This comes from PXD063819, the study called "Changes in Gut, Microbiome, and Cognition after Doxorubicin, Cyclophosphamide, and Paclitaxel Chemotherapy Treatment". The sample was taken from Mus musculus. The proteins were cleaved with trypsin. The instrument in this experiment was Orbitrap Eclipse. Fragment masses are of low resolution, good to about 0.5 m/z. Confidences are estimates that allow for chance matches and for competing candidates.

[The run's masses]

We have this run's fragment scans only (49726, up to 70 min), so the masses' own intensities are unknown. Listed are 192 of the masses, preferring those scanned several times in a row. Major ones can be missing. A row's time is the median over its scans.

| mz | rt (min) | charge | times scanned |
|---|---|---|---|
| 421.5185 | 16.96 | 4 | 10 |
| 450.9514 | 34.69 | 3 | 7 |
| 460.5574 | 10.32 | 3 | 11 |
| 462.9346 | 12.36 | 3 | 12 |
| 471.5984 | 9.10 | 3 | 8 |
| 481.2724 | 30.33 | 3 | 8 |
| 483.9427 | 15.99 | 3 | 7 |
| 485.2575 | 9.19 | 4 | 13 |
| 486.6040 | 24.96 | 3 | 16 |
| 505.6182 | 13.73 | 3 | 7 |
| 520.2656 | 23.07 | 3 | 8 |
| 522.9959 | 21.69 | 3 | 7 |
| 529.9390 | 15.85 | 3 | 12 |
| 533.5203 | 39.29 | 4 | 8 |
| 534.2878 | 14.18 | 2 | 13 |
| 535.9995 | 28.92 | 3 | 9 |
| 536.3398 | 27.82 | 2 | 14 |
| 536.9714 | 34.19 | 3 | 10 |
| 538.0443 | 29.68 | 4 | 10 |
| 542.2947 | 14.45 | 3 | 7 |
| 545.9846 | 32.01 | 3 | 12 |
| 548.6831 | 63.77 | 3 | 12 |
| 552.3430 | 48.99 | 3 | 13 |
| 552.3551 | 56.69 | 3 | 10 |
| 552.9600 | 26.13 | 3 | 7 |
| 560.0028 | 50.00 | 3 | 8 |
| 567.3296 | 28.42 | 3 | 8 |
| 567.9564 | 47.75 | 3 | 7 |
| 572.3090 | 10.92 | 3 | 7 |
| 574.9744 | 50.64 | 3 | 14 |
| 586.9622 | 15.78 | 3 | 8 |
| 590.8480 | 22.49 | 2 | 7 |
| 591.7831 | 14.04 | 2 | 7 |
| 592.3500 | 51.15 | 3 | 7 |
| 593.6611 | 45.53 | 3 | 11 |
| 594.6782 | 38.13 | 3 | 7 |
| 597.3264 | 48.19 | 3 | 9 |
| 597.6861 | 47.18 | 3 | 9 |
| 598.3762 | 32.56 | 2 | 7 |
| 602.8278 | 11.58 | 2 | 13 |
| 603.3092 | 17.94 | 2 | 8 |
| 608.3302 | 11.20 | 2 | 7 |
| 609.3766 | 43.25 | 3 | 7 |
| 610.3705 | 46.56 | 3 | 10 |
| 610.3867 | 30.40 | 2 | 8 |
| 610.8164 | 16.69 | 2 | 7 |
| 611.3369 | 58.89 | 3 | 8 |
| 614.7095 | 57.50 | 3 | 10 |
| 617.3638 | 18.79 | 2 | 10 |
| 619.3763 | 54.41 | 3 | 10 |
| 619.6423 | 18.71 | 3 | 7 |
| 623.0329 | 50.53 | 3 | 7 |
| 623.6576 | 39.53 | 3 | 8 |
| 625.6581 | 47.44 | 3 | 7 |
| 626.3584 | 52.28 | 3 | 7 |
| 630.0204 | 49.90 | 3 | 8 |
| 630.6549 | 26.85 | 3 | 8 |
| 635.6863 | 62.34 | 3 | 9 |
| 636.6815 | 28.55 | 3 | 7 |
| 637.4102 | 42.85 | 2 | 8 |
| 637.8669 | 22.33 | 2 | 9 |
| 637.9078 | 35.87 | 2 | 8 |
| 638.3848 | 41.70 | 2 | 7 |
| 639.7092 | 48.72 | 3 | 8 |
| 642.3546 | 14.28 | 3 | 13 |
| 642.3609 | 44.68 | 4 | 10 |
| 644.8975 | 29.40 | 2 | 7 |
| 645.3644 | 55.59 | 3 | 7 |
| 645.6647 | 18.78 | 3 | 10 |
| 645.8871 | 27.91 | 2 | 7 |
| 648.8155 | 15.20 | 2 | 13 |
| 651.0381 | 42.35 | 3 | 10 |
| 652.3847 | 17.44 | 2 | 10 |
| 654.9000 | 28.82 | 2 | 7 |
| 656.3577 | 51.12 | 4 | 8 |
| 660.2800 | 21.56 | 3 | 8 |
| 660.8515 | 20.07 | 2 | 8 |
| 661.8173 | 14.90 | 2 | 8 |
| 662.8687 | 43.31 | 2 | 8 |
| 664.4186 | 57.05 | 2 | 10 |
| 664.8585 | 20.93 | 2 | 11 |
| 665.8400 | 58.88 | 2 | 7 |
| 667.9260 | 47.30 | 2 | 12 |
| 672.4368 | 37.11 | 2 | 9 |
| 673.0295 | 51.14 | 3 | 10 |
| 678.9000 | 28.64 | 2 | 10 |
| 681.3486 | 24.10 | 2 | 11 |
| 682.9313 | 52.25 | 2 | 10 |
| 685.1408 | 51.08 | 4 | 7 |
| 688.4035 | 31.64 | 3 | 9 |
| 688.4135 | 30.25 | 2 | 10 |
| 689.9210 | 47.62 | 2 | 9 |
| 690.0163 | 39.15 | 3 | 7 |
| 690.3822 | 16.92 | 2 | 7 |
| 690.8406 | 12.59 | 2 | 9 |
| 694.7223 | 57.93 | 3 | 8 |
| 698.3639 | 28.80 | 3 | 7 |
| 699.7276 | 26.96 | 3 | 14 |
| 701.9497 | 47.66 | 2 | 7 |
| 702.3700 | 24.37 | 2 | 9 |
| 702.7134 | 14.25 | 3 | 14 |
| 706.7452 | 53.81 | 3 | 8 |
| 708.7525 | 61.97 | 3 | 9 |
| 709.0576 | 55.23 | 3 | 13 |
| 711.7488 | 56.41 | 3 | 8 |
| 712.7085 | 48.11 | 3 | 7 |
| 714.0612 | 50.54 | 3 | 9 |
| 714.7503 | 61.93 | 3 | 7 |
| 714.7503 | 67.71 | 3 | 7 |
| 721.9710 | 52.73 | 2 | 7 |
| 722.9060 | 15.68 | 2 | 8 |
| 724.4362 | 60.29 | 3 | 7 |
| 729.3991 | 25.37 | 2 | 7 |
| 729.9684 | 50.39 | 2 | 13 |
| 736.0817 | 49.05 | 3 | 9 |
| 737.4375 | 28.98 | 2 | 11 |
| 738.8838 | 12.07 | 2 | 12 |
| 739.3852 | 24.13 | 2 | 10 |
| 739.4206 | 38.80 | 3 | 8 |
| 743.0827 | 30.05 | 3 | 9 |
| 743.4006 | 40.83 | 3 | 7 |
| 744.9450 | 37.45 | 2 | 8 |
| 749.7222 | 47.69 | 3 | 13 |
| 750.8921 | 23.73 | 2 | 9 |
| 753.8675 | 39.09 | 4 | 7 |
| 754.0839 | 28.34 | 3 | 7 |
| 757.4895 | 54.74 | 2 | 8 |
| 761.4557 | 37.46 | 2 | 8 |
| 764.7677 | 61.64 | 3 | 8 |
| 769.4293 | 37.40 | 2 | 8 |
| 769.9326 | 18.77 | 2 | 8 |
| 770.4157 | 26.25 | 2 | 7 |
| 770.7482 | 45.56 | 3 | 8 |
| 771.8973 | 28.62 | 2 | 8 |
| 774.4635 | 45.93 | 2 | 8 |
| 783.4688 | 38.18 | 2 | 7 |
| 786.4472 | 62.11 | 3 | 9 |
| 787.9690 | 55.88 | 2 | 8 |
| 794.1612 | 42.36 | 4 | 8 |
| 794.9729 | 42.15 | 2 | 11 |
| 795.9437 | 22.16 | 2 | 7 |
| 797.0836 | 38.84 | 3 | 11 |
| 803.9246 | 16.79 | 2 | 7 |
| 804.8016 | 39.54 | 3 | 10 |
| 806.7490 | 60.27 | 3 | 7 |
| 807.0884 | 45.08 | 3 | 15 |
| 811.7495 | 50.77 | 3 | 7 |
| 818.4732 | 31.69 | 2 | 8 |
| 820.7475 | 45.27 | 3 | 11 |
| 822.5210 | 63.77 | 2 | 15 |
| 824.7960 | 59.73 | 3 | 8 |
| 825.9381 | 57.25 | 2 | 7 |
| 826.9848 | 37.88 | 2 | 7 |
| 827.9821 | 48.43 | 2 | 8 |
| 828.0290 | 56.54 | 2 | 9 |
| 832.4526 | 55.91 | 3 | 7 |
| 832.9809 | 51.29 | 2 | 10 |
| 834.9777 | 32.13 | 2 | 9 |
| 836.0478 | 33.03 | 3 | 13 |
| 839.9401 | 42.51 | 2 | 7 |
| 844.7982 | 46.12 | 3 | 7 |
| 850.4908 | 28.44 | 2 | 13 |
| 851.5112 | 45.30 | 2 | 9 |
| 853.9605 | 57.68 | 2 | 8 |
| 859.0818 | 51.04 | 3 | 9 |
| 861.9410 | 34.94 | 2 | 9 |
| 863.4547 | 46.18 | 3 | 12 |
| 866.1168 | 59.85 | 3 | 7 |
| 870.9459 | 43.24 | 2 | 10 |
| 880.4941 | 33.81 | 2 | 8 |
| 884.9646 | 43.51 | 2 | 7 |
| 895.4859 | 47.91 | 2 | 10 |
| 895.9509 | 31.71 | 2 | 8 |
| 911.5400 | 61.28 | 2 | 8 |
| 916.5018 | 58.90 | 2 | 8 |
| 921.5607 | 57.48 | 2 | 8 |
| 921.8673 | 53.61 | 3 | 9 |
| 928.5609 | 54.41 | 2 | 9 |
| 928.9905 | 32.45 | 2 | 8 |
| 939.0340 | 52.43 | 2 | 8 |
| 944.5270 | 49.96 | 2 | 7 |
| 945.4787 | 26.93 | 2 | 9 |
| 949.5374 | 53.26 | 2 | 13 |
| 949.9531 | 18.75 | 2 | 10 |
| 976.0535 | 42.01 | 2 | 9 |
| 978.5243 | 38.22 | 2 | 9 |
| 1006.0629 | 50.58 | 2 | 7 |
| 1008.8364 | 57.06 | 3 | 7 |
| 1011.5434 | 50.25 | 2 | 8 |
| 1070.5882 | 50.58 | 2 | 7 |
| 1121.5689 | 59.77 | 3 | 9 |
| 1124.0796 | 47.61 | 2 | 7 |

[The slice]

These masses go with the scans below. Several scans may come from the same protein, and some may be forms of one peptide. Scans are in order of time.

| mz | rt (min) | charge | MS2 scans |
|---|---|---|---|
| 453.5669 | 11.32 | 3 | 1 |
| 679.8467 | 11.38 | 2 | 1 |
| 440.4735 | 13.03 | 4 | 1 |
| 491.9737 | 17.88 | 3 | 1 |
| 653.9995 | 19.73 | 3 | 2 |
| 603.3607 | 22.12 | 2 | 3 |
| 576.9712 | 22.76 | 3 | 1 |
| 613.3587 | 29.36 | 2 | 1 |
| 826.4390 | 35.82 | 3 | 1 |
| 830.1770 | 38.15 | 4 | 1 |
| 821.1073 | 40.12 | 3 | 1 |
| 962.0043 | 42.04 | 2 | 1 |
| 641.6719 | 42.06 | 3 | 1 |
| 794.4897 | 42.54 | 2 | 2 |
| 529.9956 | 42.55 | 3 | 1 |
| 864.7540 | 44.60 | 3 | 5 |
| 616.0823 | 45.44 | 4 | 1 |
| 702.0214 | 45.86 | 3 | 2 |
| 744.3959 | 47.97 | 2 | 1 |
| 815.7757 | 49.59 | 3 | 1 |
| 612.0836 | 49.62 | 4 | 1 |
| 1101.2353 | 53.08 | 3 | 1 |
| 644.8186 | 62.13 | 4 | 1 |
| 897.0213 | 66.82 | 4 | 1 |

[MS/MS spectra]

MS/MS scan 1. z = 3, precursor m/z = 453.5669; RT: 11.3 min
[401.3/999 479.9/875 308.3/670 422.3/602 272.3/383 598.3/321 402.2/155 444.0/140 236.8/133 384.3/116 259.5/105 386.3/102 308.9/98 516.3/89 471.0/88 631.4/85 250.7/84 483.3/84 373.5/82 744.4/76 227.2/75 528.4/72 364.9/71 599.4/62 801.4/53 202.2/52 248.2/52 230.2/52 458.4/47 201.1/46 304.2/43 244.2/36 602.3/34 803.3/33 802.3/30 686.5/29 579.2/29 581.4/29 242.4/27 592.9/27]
Identified fragments: 401.3 [y3]; 479.9 [b6^2+]; 308.3 [b3^2+]; 422.3 [b5^2+]; 598.3 [b3-NH3]; 402.2 [y3 13C]; 384.3 [y3-NH3]; 386.3 [b1]; 516.3 [y4]; 471.0 [b6-H2O^2+]; 631.4 [y5]; 250.7 [b2^2+]; 483.3 [b2-NH3]; 744.4 [y6]; 528.4 [b7^2+]; 364.9 [b4^2+]; 599.4 [b3-NH3 13C]; 201.1 [y3^2+]; 304.2 [y2]; 592.9 [b8^2+]
Best hit: [+229.1629]-RNDLDDPER
Match confidence: 99%

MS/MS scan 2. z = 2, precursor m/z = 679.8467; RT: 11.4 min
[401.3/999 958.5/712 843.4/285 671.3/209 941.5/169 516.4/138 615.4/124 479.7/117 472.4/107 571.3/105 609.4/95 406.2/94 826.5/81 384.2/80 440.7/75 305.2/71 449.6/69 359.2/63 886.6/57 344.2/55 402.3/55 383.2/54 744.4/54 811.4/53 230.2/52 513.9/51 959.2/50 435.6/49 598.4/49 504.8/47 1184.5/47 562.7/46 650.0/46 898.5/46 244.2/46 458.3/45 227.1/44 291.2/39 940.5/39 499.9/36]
Same neutral mass as scan 1, at another charge and at about the same time. Shared peaks include scan 1's b6^2+, y3, y4 and y6.
Identified fragments: 401.3 [y3]; 958.5 [b6]; 843.4 [b5]; 941.5 [b6-NH3]; 516.4 [y4]; 615.4 [b3]; 479.7 [b6^2+]; 472.4 [a2]; 826.5 [b5-NH3]; 384.2 [y3-NH3]; 402.3 [y3 13C]; 383.2 [y3-H2O]; 744.4 [y6]; 598.4 [b3-NH3]; 1184.5 [b8]; 940.5 [b6-H2O]
Best hit: [+229.1629]-RNDLDDPER
Match confidence: 99%

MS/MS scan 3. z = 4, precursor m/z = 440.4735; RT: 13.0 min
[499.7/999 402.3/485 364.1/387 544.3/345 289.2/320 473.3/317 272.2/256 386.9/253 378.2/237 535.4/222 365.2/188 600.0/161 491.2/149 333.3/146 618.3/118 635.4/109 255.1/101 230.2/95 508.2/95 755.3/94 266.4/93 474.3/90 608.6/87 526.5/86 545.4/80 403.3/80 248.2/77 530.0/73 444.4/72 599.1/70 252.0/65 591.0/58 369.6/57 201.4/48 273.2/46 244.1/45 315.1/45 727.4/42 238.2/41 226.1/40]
Identified fragments: 402.3 [y3]; 544.3 [y5]; 289.2 [y2]; 473.3 [y4]; 272.2 [y2-NH3]; 386.9 [b4^2+]; 618.3 [b3-NH3]; 635.4 [b3]; 508.2 [b6^2+]; 755.3 [b4-NH3]; 474.3 [y4 13C]; 608.6 [b8^2+]; 545.4 [y5 13C]; 403.3 [y3 13C]; 444.4 [a2]
Best hit: [+229.1629]-QNYHQDAEAAINR
Match confidence: 99%

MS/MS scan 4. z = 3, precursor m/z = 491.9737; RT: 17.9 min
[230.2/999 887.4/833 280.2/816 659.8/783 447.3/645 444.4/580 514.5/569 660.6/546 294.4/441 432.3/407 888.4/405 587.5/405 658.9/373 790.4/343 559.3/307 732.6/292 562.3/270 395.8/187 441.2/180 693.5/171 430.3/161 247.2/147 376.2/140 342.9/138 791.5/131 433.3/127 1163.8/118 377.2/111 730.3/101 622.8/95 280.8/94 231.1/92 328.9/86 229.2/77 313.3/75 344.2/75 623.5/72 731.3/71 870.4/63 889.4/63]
Identified fragments: 887.4 [y6]; 447.3 [y2]; 444.4 [y6^2+]; 514.5 [b5^2+]; 294.4 [b1^2+]; 888.4 [y6 13C]; 587.5 [b1]; 790.4 [y5]; 562.3 [y3]; 395.8 [y5^2+]; 693.5 [y4]; 430.3 [y2-NH3]; 376.2 [y1]; 342.9 [b2^2+]; 791.5 [y5 13C]; 870.4 [y6-NH3]
Best hit: [+229.1629]-K[+229.1629]PPMDAK[+229.1629]
Match confidence: 99%

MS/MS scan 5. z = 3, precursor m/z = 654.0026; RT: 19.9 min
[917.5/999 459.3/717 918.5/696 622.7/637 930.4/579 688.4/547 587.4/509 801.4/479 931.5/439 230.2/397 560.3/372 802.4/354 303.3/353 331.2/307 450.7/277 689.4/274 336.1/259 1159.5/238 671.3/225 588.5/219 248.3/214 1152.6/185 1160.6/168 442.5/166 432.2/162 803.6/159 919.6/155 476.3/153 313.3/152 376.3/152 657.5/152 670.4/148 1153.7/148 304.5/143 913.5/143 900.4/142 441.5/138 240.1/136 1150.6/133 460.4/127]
Identified fragments: 917.5 [b6]; 459.3 [b2]; 918.5 [b6 13C]; 930.4 [y7]; 688.4 [y5 or b4]; 587.4 [b3]; 801.4 [y6]; 931.5 [y7 13C]; 560.3 [y4]; 303.3 [y2 or a1]; 331.2 [b1]; 1159.5 [b8]; 671.3 [b4-NH3 or y5-NH3]; 588.5 [b3 13C]; 1160.6 [b8 13C]; 432.2 [y3]; 670.4 [b4-H2O or y5-H2O]; 913.5 [y7-NH3]; 900.4 [b6-NH3]; 460.4 [b2 13C]
Best hit: [+229.1629]-TQQTNDIELQQEQR
Match confidence: 99%

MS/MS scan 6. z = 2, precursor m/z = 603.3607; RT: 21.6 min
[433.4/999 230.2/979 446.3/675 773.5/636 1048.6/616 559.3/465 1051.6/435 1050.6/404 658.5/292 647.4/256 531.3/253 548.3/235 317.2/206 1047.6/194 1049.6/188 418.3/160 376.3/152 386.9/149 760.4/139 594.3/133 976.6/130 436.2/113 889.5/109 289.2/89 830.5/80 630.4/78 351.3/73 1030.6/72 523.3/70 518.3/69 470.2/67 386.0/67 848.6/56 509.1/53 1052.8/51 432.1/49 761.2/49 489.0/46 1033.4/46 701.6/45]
Identified fragments: 433.4 [y2]; 446.3 [b2]; 773.5 [b5]; 559.3 [b3]; 658.5 [b4]; 647.4 [y4]; 531.3 [a3 or y3-NH3]; 548.3 [y3]; 317.2 [b1]; 418.3 [a2]; 376.3 [y1]; 760.4 [y5]; 594.3 [precursor-H2O^2+]; 889.5 [y6]; 289.2 [a1]; 830.5 [b6]; 761.2 [y5 13C]
Best hit: [+229.1629]-SEIVDGK[+229.1629]
Match confidence: 99%

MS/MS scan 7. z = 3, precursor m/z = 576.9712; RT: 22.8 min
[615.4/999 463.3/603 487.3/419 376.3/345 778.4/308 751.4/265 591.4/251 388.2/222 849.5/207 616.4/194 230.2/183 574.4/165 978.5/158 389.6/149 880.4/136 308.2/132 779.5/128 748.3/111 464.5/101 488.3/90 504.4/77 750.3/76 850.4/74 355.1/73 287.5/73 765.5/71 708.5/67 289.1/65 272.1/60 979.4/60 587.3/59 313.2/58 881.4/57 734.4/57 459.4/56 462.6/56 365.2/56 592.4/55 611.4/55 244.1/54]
Identified fragments: 615.4 [b4]; 463.3 [y2]; 487.3 [b3]; 376.3 [y1]; 778.4 [b5]; 751.4 [y4]; 591.4 [y3]; 388.2 [b2]; 849.5 [b6]; 616.4 [b4 13C]; 574.4 [y3-NH3]; 978.5 [b7]; 389.6 [b5^2+]; 880.4 [y5]; 308.2 [b4^2+]; 779.5 [b5 13C]; 464.5 [y2 13C]; 488.3 [b3 13C]; 850.4 [b6 13C]; 979.4 [b7 13C]; 881.4 [y5 13C]; 734.4 [y4-NH3]; 459.4 [a3]; 592.4 [y3 13C]
Best hit: [+229.1629]-SAVQYAEC[+57.0215]QSK[+229.1629]
Match confidence: 99%

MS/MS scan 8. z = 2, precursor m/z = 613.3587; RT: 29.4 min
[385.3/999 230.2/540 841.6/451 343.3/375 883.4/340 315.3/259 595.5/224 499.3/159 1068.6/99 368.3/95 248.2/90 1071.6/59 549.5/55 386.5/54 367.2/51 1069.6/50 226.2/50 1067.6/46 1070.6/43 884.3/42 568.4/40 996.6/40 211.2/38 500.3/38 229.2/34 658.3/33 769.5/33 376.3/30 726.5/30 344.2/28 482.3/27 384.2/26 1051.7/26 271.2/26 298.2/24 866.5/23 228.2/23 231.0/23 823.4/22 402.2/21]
Identified fragments: 385.3 [y3]; 841.6 [b6]; 343.3 [b1]; 883.4 [y8]; 315.3 [a1]; 368.3 [y3-NH3]; 386.5 [y3 13C]; 367.2 [y3-H2O]; 884.3 [y8 13C]; 568.4 [b3]; 658.3 [y6]; 726.5 [b5]; 482.3 [y4-H2O]; 1051.7 [b8]; 271.2 [y2-NH3]; 866.5 [y8-NH3]
Best hit: [+229.1629]-LPQGTDPLR
Match confidence: 99%

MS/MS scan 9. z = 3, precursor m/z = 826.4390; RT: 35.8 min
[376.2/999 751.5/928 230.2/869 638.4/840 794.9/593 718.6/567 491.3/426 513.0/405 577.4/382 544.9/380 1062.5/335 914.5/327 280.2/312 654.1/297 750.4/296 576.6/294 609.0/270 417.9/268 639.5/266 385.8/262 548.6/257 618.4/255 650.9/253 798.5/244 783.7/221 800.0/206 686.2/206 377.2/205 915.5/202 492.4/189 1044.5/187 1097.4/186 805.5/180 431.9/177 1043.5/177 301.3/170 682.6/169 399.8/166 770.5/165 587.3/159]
Identified fragments: 376.2 [y1]; 751.5 [y4]; 638.4 [y3]; 491.3 [y2]; 544.9 [b6^2+]; 914.5 [y5]; 609.0 [b8^2+]; 639.5 [y3 13C]; 650.9 [y9-H2O^2+]; 377.2 [y1 13C]; 915.5 [y5 13C]; 492.4 [y2 13C]; 431.9 [b4^2+]; 1043.5 [y6]; 682.6 [b9^2+]; 587.3 [b1]
Best hit: [+229.1629]-K[+229.1629]M[+15.9949]GAPEAGM[+15.9949]AEYLFDK[+229.1629]
Match confidence: 99%

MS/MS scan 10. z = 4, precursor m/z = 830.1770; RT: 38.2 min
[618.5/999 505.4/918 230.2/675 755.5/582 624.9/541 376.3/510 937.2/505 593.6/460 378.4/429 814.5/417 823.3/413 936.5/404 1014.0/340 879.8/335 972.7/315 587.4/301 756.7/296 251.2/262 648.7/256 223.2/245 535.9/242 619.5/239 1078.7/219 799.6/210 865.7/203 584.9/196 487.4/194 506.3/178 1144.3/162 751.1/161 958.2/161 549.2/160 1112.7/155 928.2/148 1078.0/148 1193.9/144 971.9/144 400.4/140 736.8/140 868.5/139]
Identified fragments: 618.5 [y3]; 505.4 [y2]; 755.5 [y4]; 624.9 [b12^3+]; 376.3 [y1]; 593.6 [b6^2+]; 378.4 [y4^2+]; 823.3 [b10^2+]; 936.5 [b12^2+]; 879.8 [b11^2+]; 587.4 [b1]; 648.7 [b13^3+]; 535.9 [b5^2+]; 619.5 [y3 13C]; 799.6 [b3]; 487.4 [y2-H2O]; 506.3 [y2 13C]; 751.1 [b8^2+]; 971.9 [b13^2+]; 400.4 [b3^2+]; 868.5 [y5]
Best hit: [+229.1629]-K[+229.1629]PDRDDWESGLNAM[+15.9949]EC[+57.0215]ALHLEK[+229.1629]
Match confidence: 99%

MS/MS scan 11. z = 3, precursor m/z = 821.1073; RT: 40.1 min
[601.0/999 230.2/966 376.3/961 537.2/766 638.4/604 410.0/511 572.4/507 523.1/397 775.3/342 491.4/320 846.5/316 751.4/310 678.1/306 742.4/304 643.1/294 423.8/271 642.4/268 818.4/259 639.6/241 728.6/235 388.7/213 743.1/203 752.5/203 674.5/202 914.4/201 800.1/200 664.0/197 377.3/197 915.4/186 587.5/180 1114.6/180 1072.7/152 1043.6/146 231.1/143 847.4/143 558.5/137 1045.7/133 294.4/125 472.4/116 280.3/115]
Against scan 9, this peptide measures about 16.00 Da lighter. The peaks in common include that scan's b1, y1, y2, y3, y4 and y5. Moved by the same mass, divided by the ion's charge: that scan's b4^2+ to 423.8, b6^2+ to 537.2, b8^2+ to 601.0, b9^2+ to 674.5.
Identified fragments: 601.0 [b8^2+]; 376.3 [y1]; 537.2 [b6^2+]; 638.4 [y3]; 572.4 [b7^2+]; 775.3 [b3]; 491.4 [y2]; 846.5 [b4]; 751.4 [y4]; 423.8 [b4^2+]; 818.4 [a4]; 639.6 [y3 13C]; 388.7 [b3^2+]; 674.5 [b9^2+]; 914.4 [y5]; 377.3 [y1 13C]; 587.5 [b1]; 1114.6 [y7]; 1072.7 [b6]; 1043.6 [y6 or b15^2+]; 847.4 [b4 13C]; 294.4 [b1^2+]; 472.4 [b5^2+]
Best hit: [+229.1629]-K[+229.1629]MGAPEAGM[+15.9949]AEYLFDK[+229.1629]
Match confidence: 99%

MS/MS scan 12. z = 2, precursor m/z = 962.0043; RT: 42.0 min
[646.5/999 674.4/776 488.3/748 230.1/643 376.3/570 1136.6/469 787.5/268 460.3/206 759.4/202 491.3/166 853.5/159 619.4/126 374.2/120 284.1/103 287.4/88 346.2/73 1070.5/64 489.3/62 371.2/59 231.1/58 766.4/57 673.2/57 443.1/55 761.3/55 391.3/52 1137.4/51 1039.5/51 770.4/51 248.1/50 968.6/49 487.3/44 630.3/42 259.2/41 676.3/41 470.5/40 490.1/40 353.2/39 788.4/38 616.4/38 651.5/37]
Identified fragments: 646.5 [a4]; 674.4 [b4]; 488.3 [b3]; 376.3 [y1]; 1136.6 [y8]; 787.5 [b5]; 460.3 [a3]; 759.4 [a5]; 491.3 [y2]; 853.5 [y5]; 619.4 [y3]; 374.2 [b2]; 287.4 [b1]; 346.2 [a2]; 1070.5 [b8]; 489.3 [b3 13C]; 766.4 [y4]; 1137.4 [y8 13C]; 1039.5 [y7]; 770.4 [b5-NH3]; 968.6 [y6]; 259.2 [a1]; 788.4 [b5 13C]; 616.4 [y9-H2O^2+]
Best hit: [+229.1629]-GSNWIPADSFQDK[+229.1629]
Match confidence: 99%

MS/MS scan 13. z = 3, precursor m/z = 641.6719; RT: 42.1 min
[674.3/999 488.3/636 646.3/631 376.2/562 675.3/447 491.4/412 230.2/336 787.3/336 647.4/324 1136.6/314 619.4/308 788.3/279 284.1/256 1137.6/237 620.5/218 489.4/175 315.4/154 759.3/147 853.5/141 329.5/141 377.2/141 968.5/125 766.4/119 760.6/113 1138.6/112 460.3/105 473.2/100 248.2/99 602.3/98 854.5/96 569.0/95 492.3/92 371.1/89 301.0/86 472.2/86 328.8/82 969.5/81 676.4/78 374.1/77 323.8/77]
Same neutral mass as scan 12, in a different charge state and at about the same time. Recurring here: scan 12's b5, y1, y2, y3, y4, y5, y6 and y8.
Identified fragments: 674.3 [b4]; 488.3 [b3]; 646.3 [a4]; 376.2 [y1]; 675.3 [b4 13C]; 491.4 [y2]; 787.3 [b5]; 1136.6 [y8]; 619.4 [y3]; 1137.6 [y8 13C]; 489.4 [b3 13C]; 853.5 [y5]; 377.2 [y1 13C]; 968.5 [y6]; 766.4 [y4]; 460.3 [a3]; 473.2 [y2-H2O]; 602.3 [y3-NH3]; 854.5 [y5 13C]; 569.0 [y8^2+]; 492.3 [y2 13C]; 969.5 [y6 13C]; 374.1 [b2]
Best hit: [+229.1629]-GSNWIPADSFQDK[+229.1629]
Match confidence: 99%

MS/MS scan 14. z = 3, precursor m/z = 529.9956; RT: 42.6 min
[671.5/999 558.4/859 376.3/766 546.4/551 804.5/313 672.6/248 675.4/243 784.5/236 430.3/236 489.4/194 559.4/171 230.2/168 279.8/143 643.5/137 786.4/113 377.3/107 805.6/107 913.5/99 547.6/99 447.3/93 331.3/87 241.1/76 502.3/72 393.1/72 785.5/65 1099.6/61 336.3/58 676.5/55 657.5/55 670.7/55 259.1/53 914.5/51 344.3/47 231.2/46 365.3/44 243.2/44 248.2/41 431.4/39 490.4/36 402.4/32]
Identified fragments: 671.5 [b4]; 558.4 [b3]; 376.3 [y1]; 546.4 [y3]; 804.5 [y5]; 672.6 [b4 13C]; 675.4 [y4]; 784.5 [b5]; 430.3 [b2]; 489.4 [y2]; 559.4 [b3 13C]; 279.8 [b3^2+]; 643.5 [a4]; 377.3 [y1 13C]; 805.6 [y5 13C]; 913.5 [b6]; 547.6 [y3 13C]; 331.3 [b1]; 785.5 [b5 13C]; 1099.6 [b8]; 336.3 [b4^2+]; 676.5 [y4 13C]; 657.5 [y4-H2O]; 914.5 [b6 13C]; 431.4 [b2 13C]; 490.4 [y2 13C]; 402.4 [a2]
Best hit: [+229.1629]-TVQLIEEGIK[+229.1629]
Match confidence: 99%

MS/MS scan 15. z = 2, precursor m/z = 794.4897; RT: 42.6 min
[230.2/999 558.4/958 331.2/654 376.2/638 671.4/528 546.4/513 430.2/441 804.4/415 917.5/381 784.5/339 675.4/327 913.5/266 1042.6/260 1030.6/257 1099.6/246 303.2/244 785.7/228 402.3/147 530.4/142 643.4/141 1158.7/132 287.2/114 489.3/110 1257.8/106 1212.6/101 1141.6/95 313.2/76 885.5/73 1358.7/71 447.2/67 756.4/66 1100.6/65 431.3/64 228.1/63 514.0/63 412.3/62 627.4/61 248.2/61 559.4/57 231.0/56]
Same neutral mass as scan 14, at another charge and at about the same time. The peaks in common include that scan's b5, b6, b8, y1, y2, y3, y4 and y5.
Identified fragments: 558.4 [b3]; 331.2 [b1]; 376.2 [y1]; 671.4 [b4]; 546.4 [y3]; 430.2 [b2]; 804.4 [y5]; 917.5 [y6]; 784.5 [b5]; 675.4 [y4]; 913.5 [b6]; 1042.6 [b7]; 1030.6 [y7]; 1099.6 [b8]; 303.2 [a1]; 402.3 [a2]; 530.4 [a3]; 643.4 [a4]; 1158.7 [y8]; 489.3 [y2]; 1257.8 [y9]; 1212.6 [b9]; 1141.6 [y8-NH3]; 885.5 [a6]; 756.4 [a5]; 1100.6 [b8 13C]; 431.3 [b2 13C]; 412.3 [b2-H2O]; 559.4 [b3 13C]
Best hit: [+229.1629]-TVQLIEEGIK[+229.1629]
Match confidence: 99%

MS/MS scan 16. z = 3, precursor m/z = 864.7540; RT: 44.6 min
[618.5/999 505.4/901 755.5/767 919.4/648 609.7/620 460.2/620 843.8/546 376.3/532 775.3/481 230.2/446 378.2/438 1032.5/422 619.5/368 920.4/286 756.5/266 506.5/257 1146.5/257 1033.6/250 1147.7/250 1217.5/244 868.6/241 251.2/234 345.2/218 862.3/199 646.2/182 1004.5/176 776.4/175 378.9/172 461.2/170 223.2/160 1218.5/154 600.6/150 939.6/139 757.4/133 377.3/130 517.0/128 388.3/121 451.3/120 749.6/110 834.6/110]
Compared with scan 10, the neutral mass is about 725.44 Da lighter. Recurring here: that scan's y1, y2, y3, y4, y4^2+ and y5. Shifted by that mass, divided by the ion's charge: that scan's b8^2+ to 388.3 (b4^2+ here), b11^2+ to 517.0 (b7^2+ here), b13^2+ to 609.7 (b9^2+ here).
Identified fragments: 618.5 [y3]; 505.4 [y2]; 755.5 [y4]; 919.4 [b6 or b14^2+]; 609.7 [b9^2+]; 460.2 [b2]; 376.3 [y1]; 775.3 [b4]; 378.2 [y4^2+]; 1032.5 [b7]; 619.5 [y3 13C]; 756.5 [y4 13C]; 506.5 [y2 13C]; 1146.5 [b8]; 1033.6 [b7 13C]; 1217.5 [b9]; 868.6 [y5]; 345.2 [b1]; 862.3 [b5]; 646.2 [b3]; 1004.5 [a7]; 776.4 [b4 13C]; 461.2 [b2 13C]; 1218.5 [b9 13C]; 939.6 [y6]; 377.3 [y1 13C]; 517.0 [b7^2+]; 388.3 [b4^2+]
Best hit: [+229.1629]-DDWESGLNAM[+15.9949]EC[+57.0215]ALHLEK[+229.1629]
Match confidence: 99%

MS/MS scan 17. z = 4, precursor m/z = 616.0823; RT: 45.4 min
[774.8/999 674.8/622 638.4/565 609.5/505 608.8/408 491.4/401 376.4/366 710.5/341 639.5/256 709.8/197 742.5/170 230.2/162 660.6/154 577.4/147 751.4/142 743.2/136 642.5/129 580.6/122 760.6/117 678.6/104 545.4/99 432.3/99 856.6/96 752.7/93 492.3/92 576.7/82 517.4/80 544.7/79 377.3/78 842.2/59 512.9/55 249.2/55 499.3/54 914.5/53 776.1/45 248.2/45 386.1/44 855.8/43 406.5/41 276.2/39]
The same neutral mass as scan 11, in a different charge state, but 5 min later. A modification may sit on another residue here, which would move the fragments between the two sites. Recurring here: that scan's b9^2+, y1, y2, y3, y4 and y5.
Identified fragments: 774.8 [b11^2+]; 674.8 [b9^2+]; 638.4 [y3]; 608.8 [b8^2+]; 491.4 [y2]; 376.4 [y1]; 639.5 [y3 13C]; 709.8 [b10^2+]; 751.4 [y4]; 580.6 [b7^2+]; 678.6 [y10-H2O^2+]; 492.3 [y2 13C]; 377.3 [y1 13C]; 914.5 [y5]
Best hit: [+229.1629]-K[+229.1629]M[+15.9949]GAPEAGMAEYLFDK[+229.1629]
Match confidence: 98%

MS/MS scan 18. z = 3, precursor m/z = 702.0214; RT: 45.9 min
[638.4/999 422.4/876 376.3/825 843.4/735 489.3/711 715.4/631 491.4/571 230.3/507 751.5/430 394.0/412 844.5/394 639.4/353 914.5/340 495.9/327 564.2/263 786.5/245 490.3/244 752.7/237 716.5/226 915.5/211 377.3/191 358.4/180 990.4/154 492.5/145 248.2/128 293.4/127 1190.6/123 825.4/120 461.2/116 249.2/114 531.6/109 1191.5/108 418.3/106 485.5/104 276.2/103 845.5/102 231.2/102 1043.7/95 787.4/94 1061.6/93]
Relative to scan 11, the neutral mass is about 357.26 Da lighter. The peaks in common include scan 11's y1, y2, y3, y4 and y5. Shifted by that mass, divided by the ion's charge: that scan's b3 to 418.3 (b2 here), b4 to 489.3 (b3 here), b6 to 715.4 (b5 here), b7^2+ to 394.0 (b6^2+ here), b8^2+ to 422.4 (b7^2+ here).
Identified fragments: 638.4 [y3]; 422.4 [b7^2+]; 376.3 [y1]; 843.4 [b7]; 489.3 [b3]; 715.4 [b5]; 491.4 [y2]; 751.5 [y4]; 394.0 [b6^2+]; 844.5 [b7 13C]; 639.4 [y3 13C]; 914.5 [y5]; 495.9 [b8^2+]; 786.5 [b6]; 490.3 [b3 13C]; 716.5 [b5 13C]; 915.5 [y5 13C]; 377.3 [y1 13C]; 990.4 [b8]; 492.5 [y2 13C]; 1190.6 [b10]; 825.4 [b7-H2O]; 461.2 [a3]; 531.6 [b9^2+]; 1191.5 [b10 13C]; 418.3 [b2]; 1043.7 [y6]; 787.4 [b6 13C]; 1061.6 [b9]
Best hit: [+229.1629]-MGAPEAGM[+15.9949]AEYLFDK[+229.1629]
Match confidence: 99%

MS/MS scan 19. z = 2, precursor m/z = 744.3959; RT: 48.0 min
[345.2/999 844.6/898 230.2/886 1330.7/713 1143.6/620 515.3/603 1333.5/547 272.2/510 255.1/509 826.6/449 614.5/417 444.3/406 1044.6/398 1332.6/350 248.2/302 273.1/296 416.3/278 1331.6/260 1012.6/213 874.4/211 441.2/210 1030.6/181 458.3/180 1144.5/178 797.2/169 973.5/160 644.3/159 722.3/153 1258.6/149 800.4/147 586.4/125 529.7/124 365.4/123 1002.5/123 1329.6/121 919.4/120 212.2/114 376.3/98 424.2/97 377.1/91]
Identified fragments: 345.2 [b1]; 844.6 [b6]; 1143.6 [y9]; 515.3 [b3]; 272.2 [y2]; 614.5 [b4]; 444.3 [b2]; 1044.6 [y8]; 416.3 [a2]; 1012.6 [b7-H2O]; 874.4 [y6]; 441.2 [y3-NH3]; 1030.6 [b7]; 458.3 [y3]; 1144.5 [y9 13C]; 973.5 [y7]; 644.3 [y4]; 586.4 [a4]
Best hit: [+229.1629]-DVAVETWWPR
Match confidence: 99%

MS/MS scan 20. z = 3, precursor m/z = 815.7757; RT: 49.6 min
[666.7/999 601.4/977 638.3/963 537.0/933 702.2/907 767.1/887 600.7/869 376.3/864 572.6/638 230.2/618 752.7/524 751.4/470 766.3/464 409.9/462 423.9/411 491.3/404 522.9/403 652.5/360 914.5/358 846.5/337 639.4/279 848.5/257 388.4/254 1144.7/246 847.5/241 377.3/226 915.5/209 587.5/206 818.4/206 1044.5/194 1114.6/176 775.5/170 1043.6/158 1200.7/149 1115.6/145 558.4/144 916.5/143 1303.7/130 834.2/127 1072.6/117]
Compared with scan 11, this peptide measures about 15.99 Da lighter. The peaks in common include scan 11's b7^2+, b8^2+, y1, y2, y3, y4, y5 and y7. Moved by the same mass, divided by the ion's charge: that scan's b9^2+ to 666.7.
Identified fragments: 666.7 [b9^2+]; 638.3 [y3]; 537.0 [b6^2+]; 702.2 [b10^2+]; 600.7 [b8^2+]; 376.3 [y1]; 572.6 [b7^2+]; 751.4 [y4]; 766.3 [b11^2+]; 423.9 [b4^2+]; 491.3 [y2]; 914.5 [y5]; 846.5 [b4]; 639.4 [y3 13C]; 388.4 [b3^2+]; 377.3 [y1 13C]; 915.5 [y5 13C]; 587.5 [b1]; 818.4 [a4]; 1114.6 [y7]; 775.5 [b3]; 1043.6 [y6]; 1200.7 [b8]; 1115.6 [y7 13C]; 1303.7 [a9]; 1072.6 [b6]
Best hit: [+229.1629]-K[+229.1629]MGAPEAGMAEYLFDK[+229.1629]
Match confidence: 99%

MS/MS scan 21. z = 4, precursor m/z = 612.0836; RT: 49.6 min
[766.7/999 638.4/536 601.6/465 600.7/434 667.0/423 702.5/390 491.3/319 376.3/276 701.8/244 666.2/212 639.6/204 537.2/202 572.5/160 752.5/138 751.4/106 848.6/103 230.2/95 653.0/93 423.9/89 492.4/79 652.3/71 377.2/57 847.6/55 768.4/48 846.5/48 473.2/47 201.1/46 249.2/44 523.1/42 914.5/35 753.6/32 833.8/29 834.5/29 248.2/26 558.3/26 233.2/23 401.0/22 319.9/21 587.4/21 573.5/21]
The same neutral mass as scan 20, in a different charge state and at about the same time. The peaks in common include scan 20's b8^2+, b10^2+, b11^2+, y1, y2, y3, y4 and y5.
Identified fragments: 766.7 [b11^2+]; 638.4 [y3]; 600.7 [b8^2+]; 491.3 [y2]; 376.3 [y1]; 701.8 [b10^2+]; 666.2 [b9^2+]; 537.2 [b6^2+]; 572.5 [b7^2+]; 751.4 [y4]; 423.9 [b4^2+]; 492.4 [y2 13C]; 377.2 [y1 13C]; 846.5 [b4]; 473.2 [y2-H2O]; 914.5 [y5]; 319.9 [y3^2+]; 587.4 [b1]
Best hit: [+229.1629]-K[+229.1629]MGAPEAGMAEYLFDK[+229.1629]
Match confidence: 99%

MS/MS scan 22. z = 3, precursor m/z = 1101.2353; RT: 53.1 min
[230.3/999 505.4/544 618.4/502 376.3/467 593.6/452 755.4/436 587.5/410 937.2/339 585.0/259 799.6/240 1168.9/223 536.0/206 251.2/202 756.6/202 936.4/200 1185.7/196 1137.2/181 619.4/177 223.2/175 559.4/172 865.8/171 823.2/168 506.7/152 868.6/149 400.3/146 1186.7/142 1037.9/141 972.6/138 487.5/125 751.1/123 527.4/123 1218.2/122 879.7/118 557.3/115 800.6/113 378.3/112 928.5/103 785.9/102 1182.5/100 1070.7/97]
Compared with scan 10, the neutral mass is about 15.99 Da lighter. Recurring here: scan 10's b11^2+, b12^2+, y1, y2, y3, y4, y4^2+ and y5.
Identified fragments: 505.4 [y2]; 618.4 [y3]; 376.3 [y1]; 593.6 [b6^2+]; 755.4 [y4]; 587.5 [b1]; 799.6 [b3]; 536.0 [b5^2+]; 756.6 [y4 13C]; 936.4 [b12^2+]; 1185.7 [b6]; 619.4 [y3 13C]; 559.4 [a1]; 823.2 [b10^2+]; 868.6 [y5]; 400.3 [b3^2+]; 1186.7 [b6 13C]; 1037.9 [b14^2+]; 751.1 [b8^2+]; 879.7 [b11^2+]; 800.6 [b3 13C]; 378.3 [y4^2+]; 1182.5 [b16^2+]; 1070.7 [b5]
Best hit: [+229.1629]-K[+229.1629]PDRDDWESGLNAMEC[+57.0215]ALHLEK[+229.1629]
Match confidence: 99%

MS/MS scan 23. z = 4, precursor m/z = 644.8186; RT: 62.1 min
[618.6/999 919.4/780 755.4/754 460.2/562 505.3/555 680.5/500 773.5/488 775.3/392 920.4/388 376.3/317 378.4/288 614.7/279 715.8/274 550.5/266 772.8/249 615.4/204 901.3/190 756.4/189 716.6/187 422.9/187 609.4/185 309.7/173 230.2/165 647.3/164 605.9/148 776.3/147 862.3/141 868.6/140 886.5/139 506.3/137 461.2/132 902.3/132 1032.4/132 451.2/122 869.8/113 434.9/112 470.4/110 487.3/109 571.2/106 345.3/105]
Against scan 16, this peptide measures about 15.99 Da lighter. Shared peaks include that scan's b5, b7, b9^2+, y1, y2, y4, y4^2+ and y5.
Identified fragments: 919.4 [b6]; 755.4 [y4]; 460.2 [b2]; 505.3 [y2]; 680.5 [y9^2+]; 775.3 [b4]; 920.4 [b6 13C]; 376.3 [y1]; 378.4 [y4^2+]; 715.8 [y10^2+]; 550.5 [y7^2+]; 772.8 [y11^2+]; 901.3 [b6-H2O or y14^2+]; 756.4 [y4 13C]; 609.4 [b9^2+]; 309.7 [y3^2+]; 776.3 [b4 13C]; 862.3 [b5]; 868.6 [y5]; 506.3 [y2 13C]; 461.2 [b2 13C]; 1032.4 [b7]; 434.9 [y5^2+]; 470.4 [y6^2+]; 487.3 [y2-H2O]; 345.3 [b1]
Best hit: [+229.1629]-DDWESGLNAMEC[+57.0215]ALHLEK[+229.1629]
Match confidence: 99%

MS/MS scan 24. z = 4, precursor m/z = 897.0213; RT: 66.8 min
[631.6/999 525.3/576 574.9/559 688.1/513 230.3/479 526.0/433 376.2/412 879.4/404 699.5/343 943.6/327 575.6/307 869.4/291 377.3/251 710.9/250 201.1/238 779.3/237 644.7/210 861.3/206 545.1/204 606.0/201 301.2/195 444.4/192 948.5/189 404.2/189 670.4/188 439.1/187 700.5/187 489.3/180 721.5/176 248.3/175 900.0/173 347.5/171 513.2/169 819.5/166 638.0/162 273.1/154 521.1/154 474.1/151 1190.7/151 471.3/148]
Identified fragments: 631.6 [b9^2+]; 525.3 [b7^2+]; 574.9 [b8^2+]; 688.1 [b10^2+]; 376.2 [y1]; 699.5 [y4]; 943.6 [y6]; 301.2 [a1]; 444.4 [b2]; 948.5 [b14^2+]; 404.2 [b5^2+]; 700.5 [y4 13C]; 489.3 [y2]; 819.5 [b12^2+]
Best hit: [+229.1629]-VDIHLLEVLLYVEEFDASLLTPFPLLK[+229.1629]
Match confidence: 99%

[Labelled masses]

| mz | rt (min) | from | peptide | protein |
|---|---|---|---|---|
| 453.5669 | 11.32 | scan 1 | [+229.1629]-RNDLDDPER | Sf3b3 |
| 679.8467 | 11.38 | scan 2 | [+229.1629]-RNDLDDPER | Sf3b3 |
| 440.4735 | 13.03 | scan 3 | [+229.1629]-QNYHQDAEAAINR | Fth1 |
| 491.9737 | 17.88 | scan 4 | [+229.1629]-K[+229.1629]PPMDAK[+229.1629] | Gsta1 |
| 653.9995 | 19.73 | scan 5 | [+229.1629]-TQQTNDIELQQEQR | Manba |
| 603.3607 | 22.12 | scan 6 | [+229.1629]-SEIVDGK[+229.1629] | Manba |
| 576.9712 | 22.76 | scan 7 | [+229.1629]-SAVQYAEC[+57.0215]QSK[+229.1629] | Manba |
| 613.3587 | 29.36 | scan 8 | [+229.1629]-LPQGTDPLR | Manba |
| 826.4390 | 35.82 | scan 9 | [+229.1629]-K[+229.1629]M[+15.9949]GAPEAGM[+15.9949]AEYLFDK[+229.1629] | Fth1 |
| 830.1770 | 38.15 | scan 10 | [+229.1629]-K[+229.1629]PDRDDWESGLNAM[+15.9949]EC[+57.0215]ALHLEK[+229.1629] | Fth1 |
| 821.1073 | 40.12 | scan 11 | [+229.1629]-K[+229.1629]MGAPEAGM[+15.9949]AEYLFDK[+229.1629] | Fth1 |
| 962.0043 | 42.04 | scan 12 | [+229.1629]-GSNWIPADSFQDK[+229.1629] | Manba |
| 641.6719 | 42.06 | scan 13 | [+229.1629]-GSNWIPADSFQDK[+229.1629] | Manba |
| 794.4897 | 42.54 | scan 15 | [+229.1629]-TVQLIEEGIK[+229.1629] | Manba |
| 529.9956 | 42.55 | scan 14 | [+229.1629]-TVQLIEEGIK[+229.1629] | Manba |
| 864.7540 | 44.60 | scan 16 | [+229.1629]-DDWESGLNAM[+15.9949]EC[+57.0215]ALHLEK[+229.1629] | Fth1 |
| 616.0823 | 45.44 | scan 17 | [+229.1629]-K[+229.1629]M[+15.9949]GAPEAGMAEYLFDK[+229.1629] | Fth1 |
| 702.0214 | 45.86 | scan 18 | [+229.1629]-MGAPEAGM[+15.9949]AEYLFDK[+229.1629] | Fth1 |
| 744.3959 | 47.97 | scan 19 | [+229.1629]-DVAVETWWPR | Manba |
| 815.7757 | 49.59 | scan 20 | [+229.1629]-K[+229.1629]MGAPEAGMAEYLFDK[+229.1629] | Fth1 |
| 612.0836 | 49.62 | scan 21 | [+229.1629]-K[+229.1629]MGAPEAGMAEYLFDK[+229.1629] | Fth1 |
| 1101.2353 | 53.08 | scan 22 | [+229.1629]-K[+229.1629]PDRDDWESGLNAMEC[+57.0215]ALHLEK[+229.1629] | Fth1 |
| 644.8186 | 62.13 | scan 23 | [+229.1629]-DDWESGLNAMEC[+57.0215]ALHLEK[+229.1629] | Fth1 |
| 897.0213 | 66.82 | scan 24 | [+229.1629]-VDIHLLEVLLYVEEFDASLLTPFPLLK[+229.1629] | Gsta1 |

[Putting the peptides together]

- Scans 3, 9, 10, 11, 16, 17, 18, 20, 21, 22 and 23: 5 peptides of Ferritin heavy chain (Fth1, P09528). These scans cover residues 11-23, 88-109 and 158-173 of its 182 residues.
- Scans 4 and 24: 2 peptides of Glutathione S-transferase A1 (Gsta1, P13745). These scans cover residues 156-182 and 205-211 of its 223 residues.
- Scans 5, 6, 7, 8, 12, 13, 14, 15 and 19: 7 peptides of Beta-mannosidase (Manba, Q8K2I4). These scans cover residues 146-156, 260-273, 284-293, 325-334, 354-366, 605-613 and 642-648 of its 879 residues.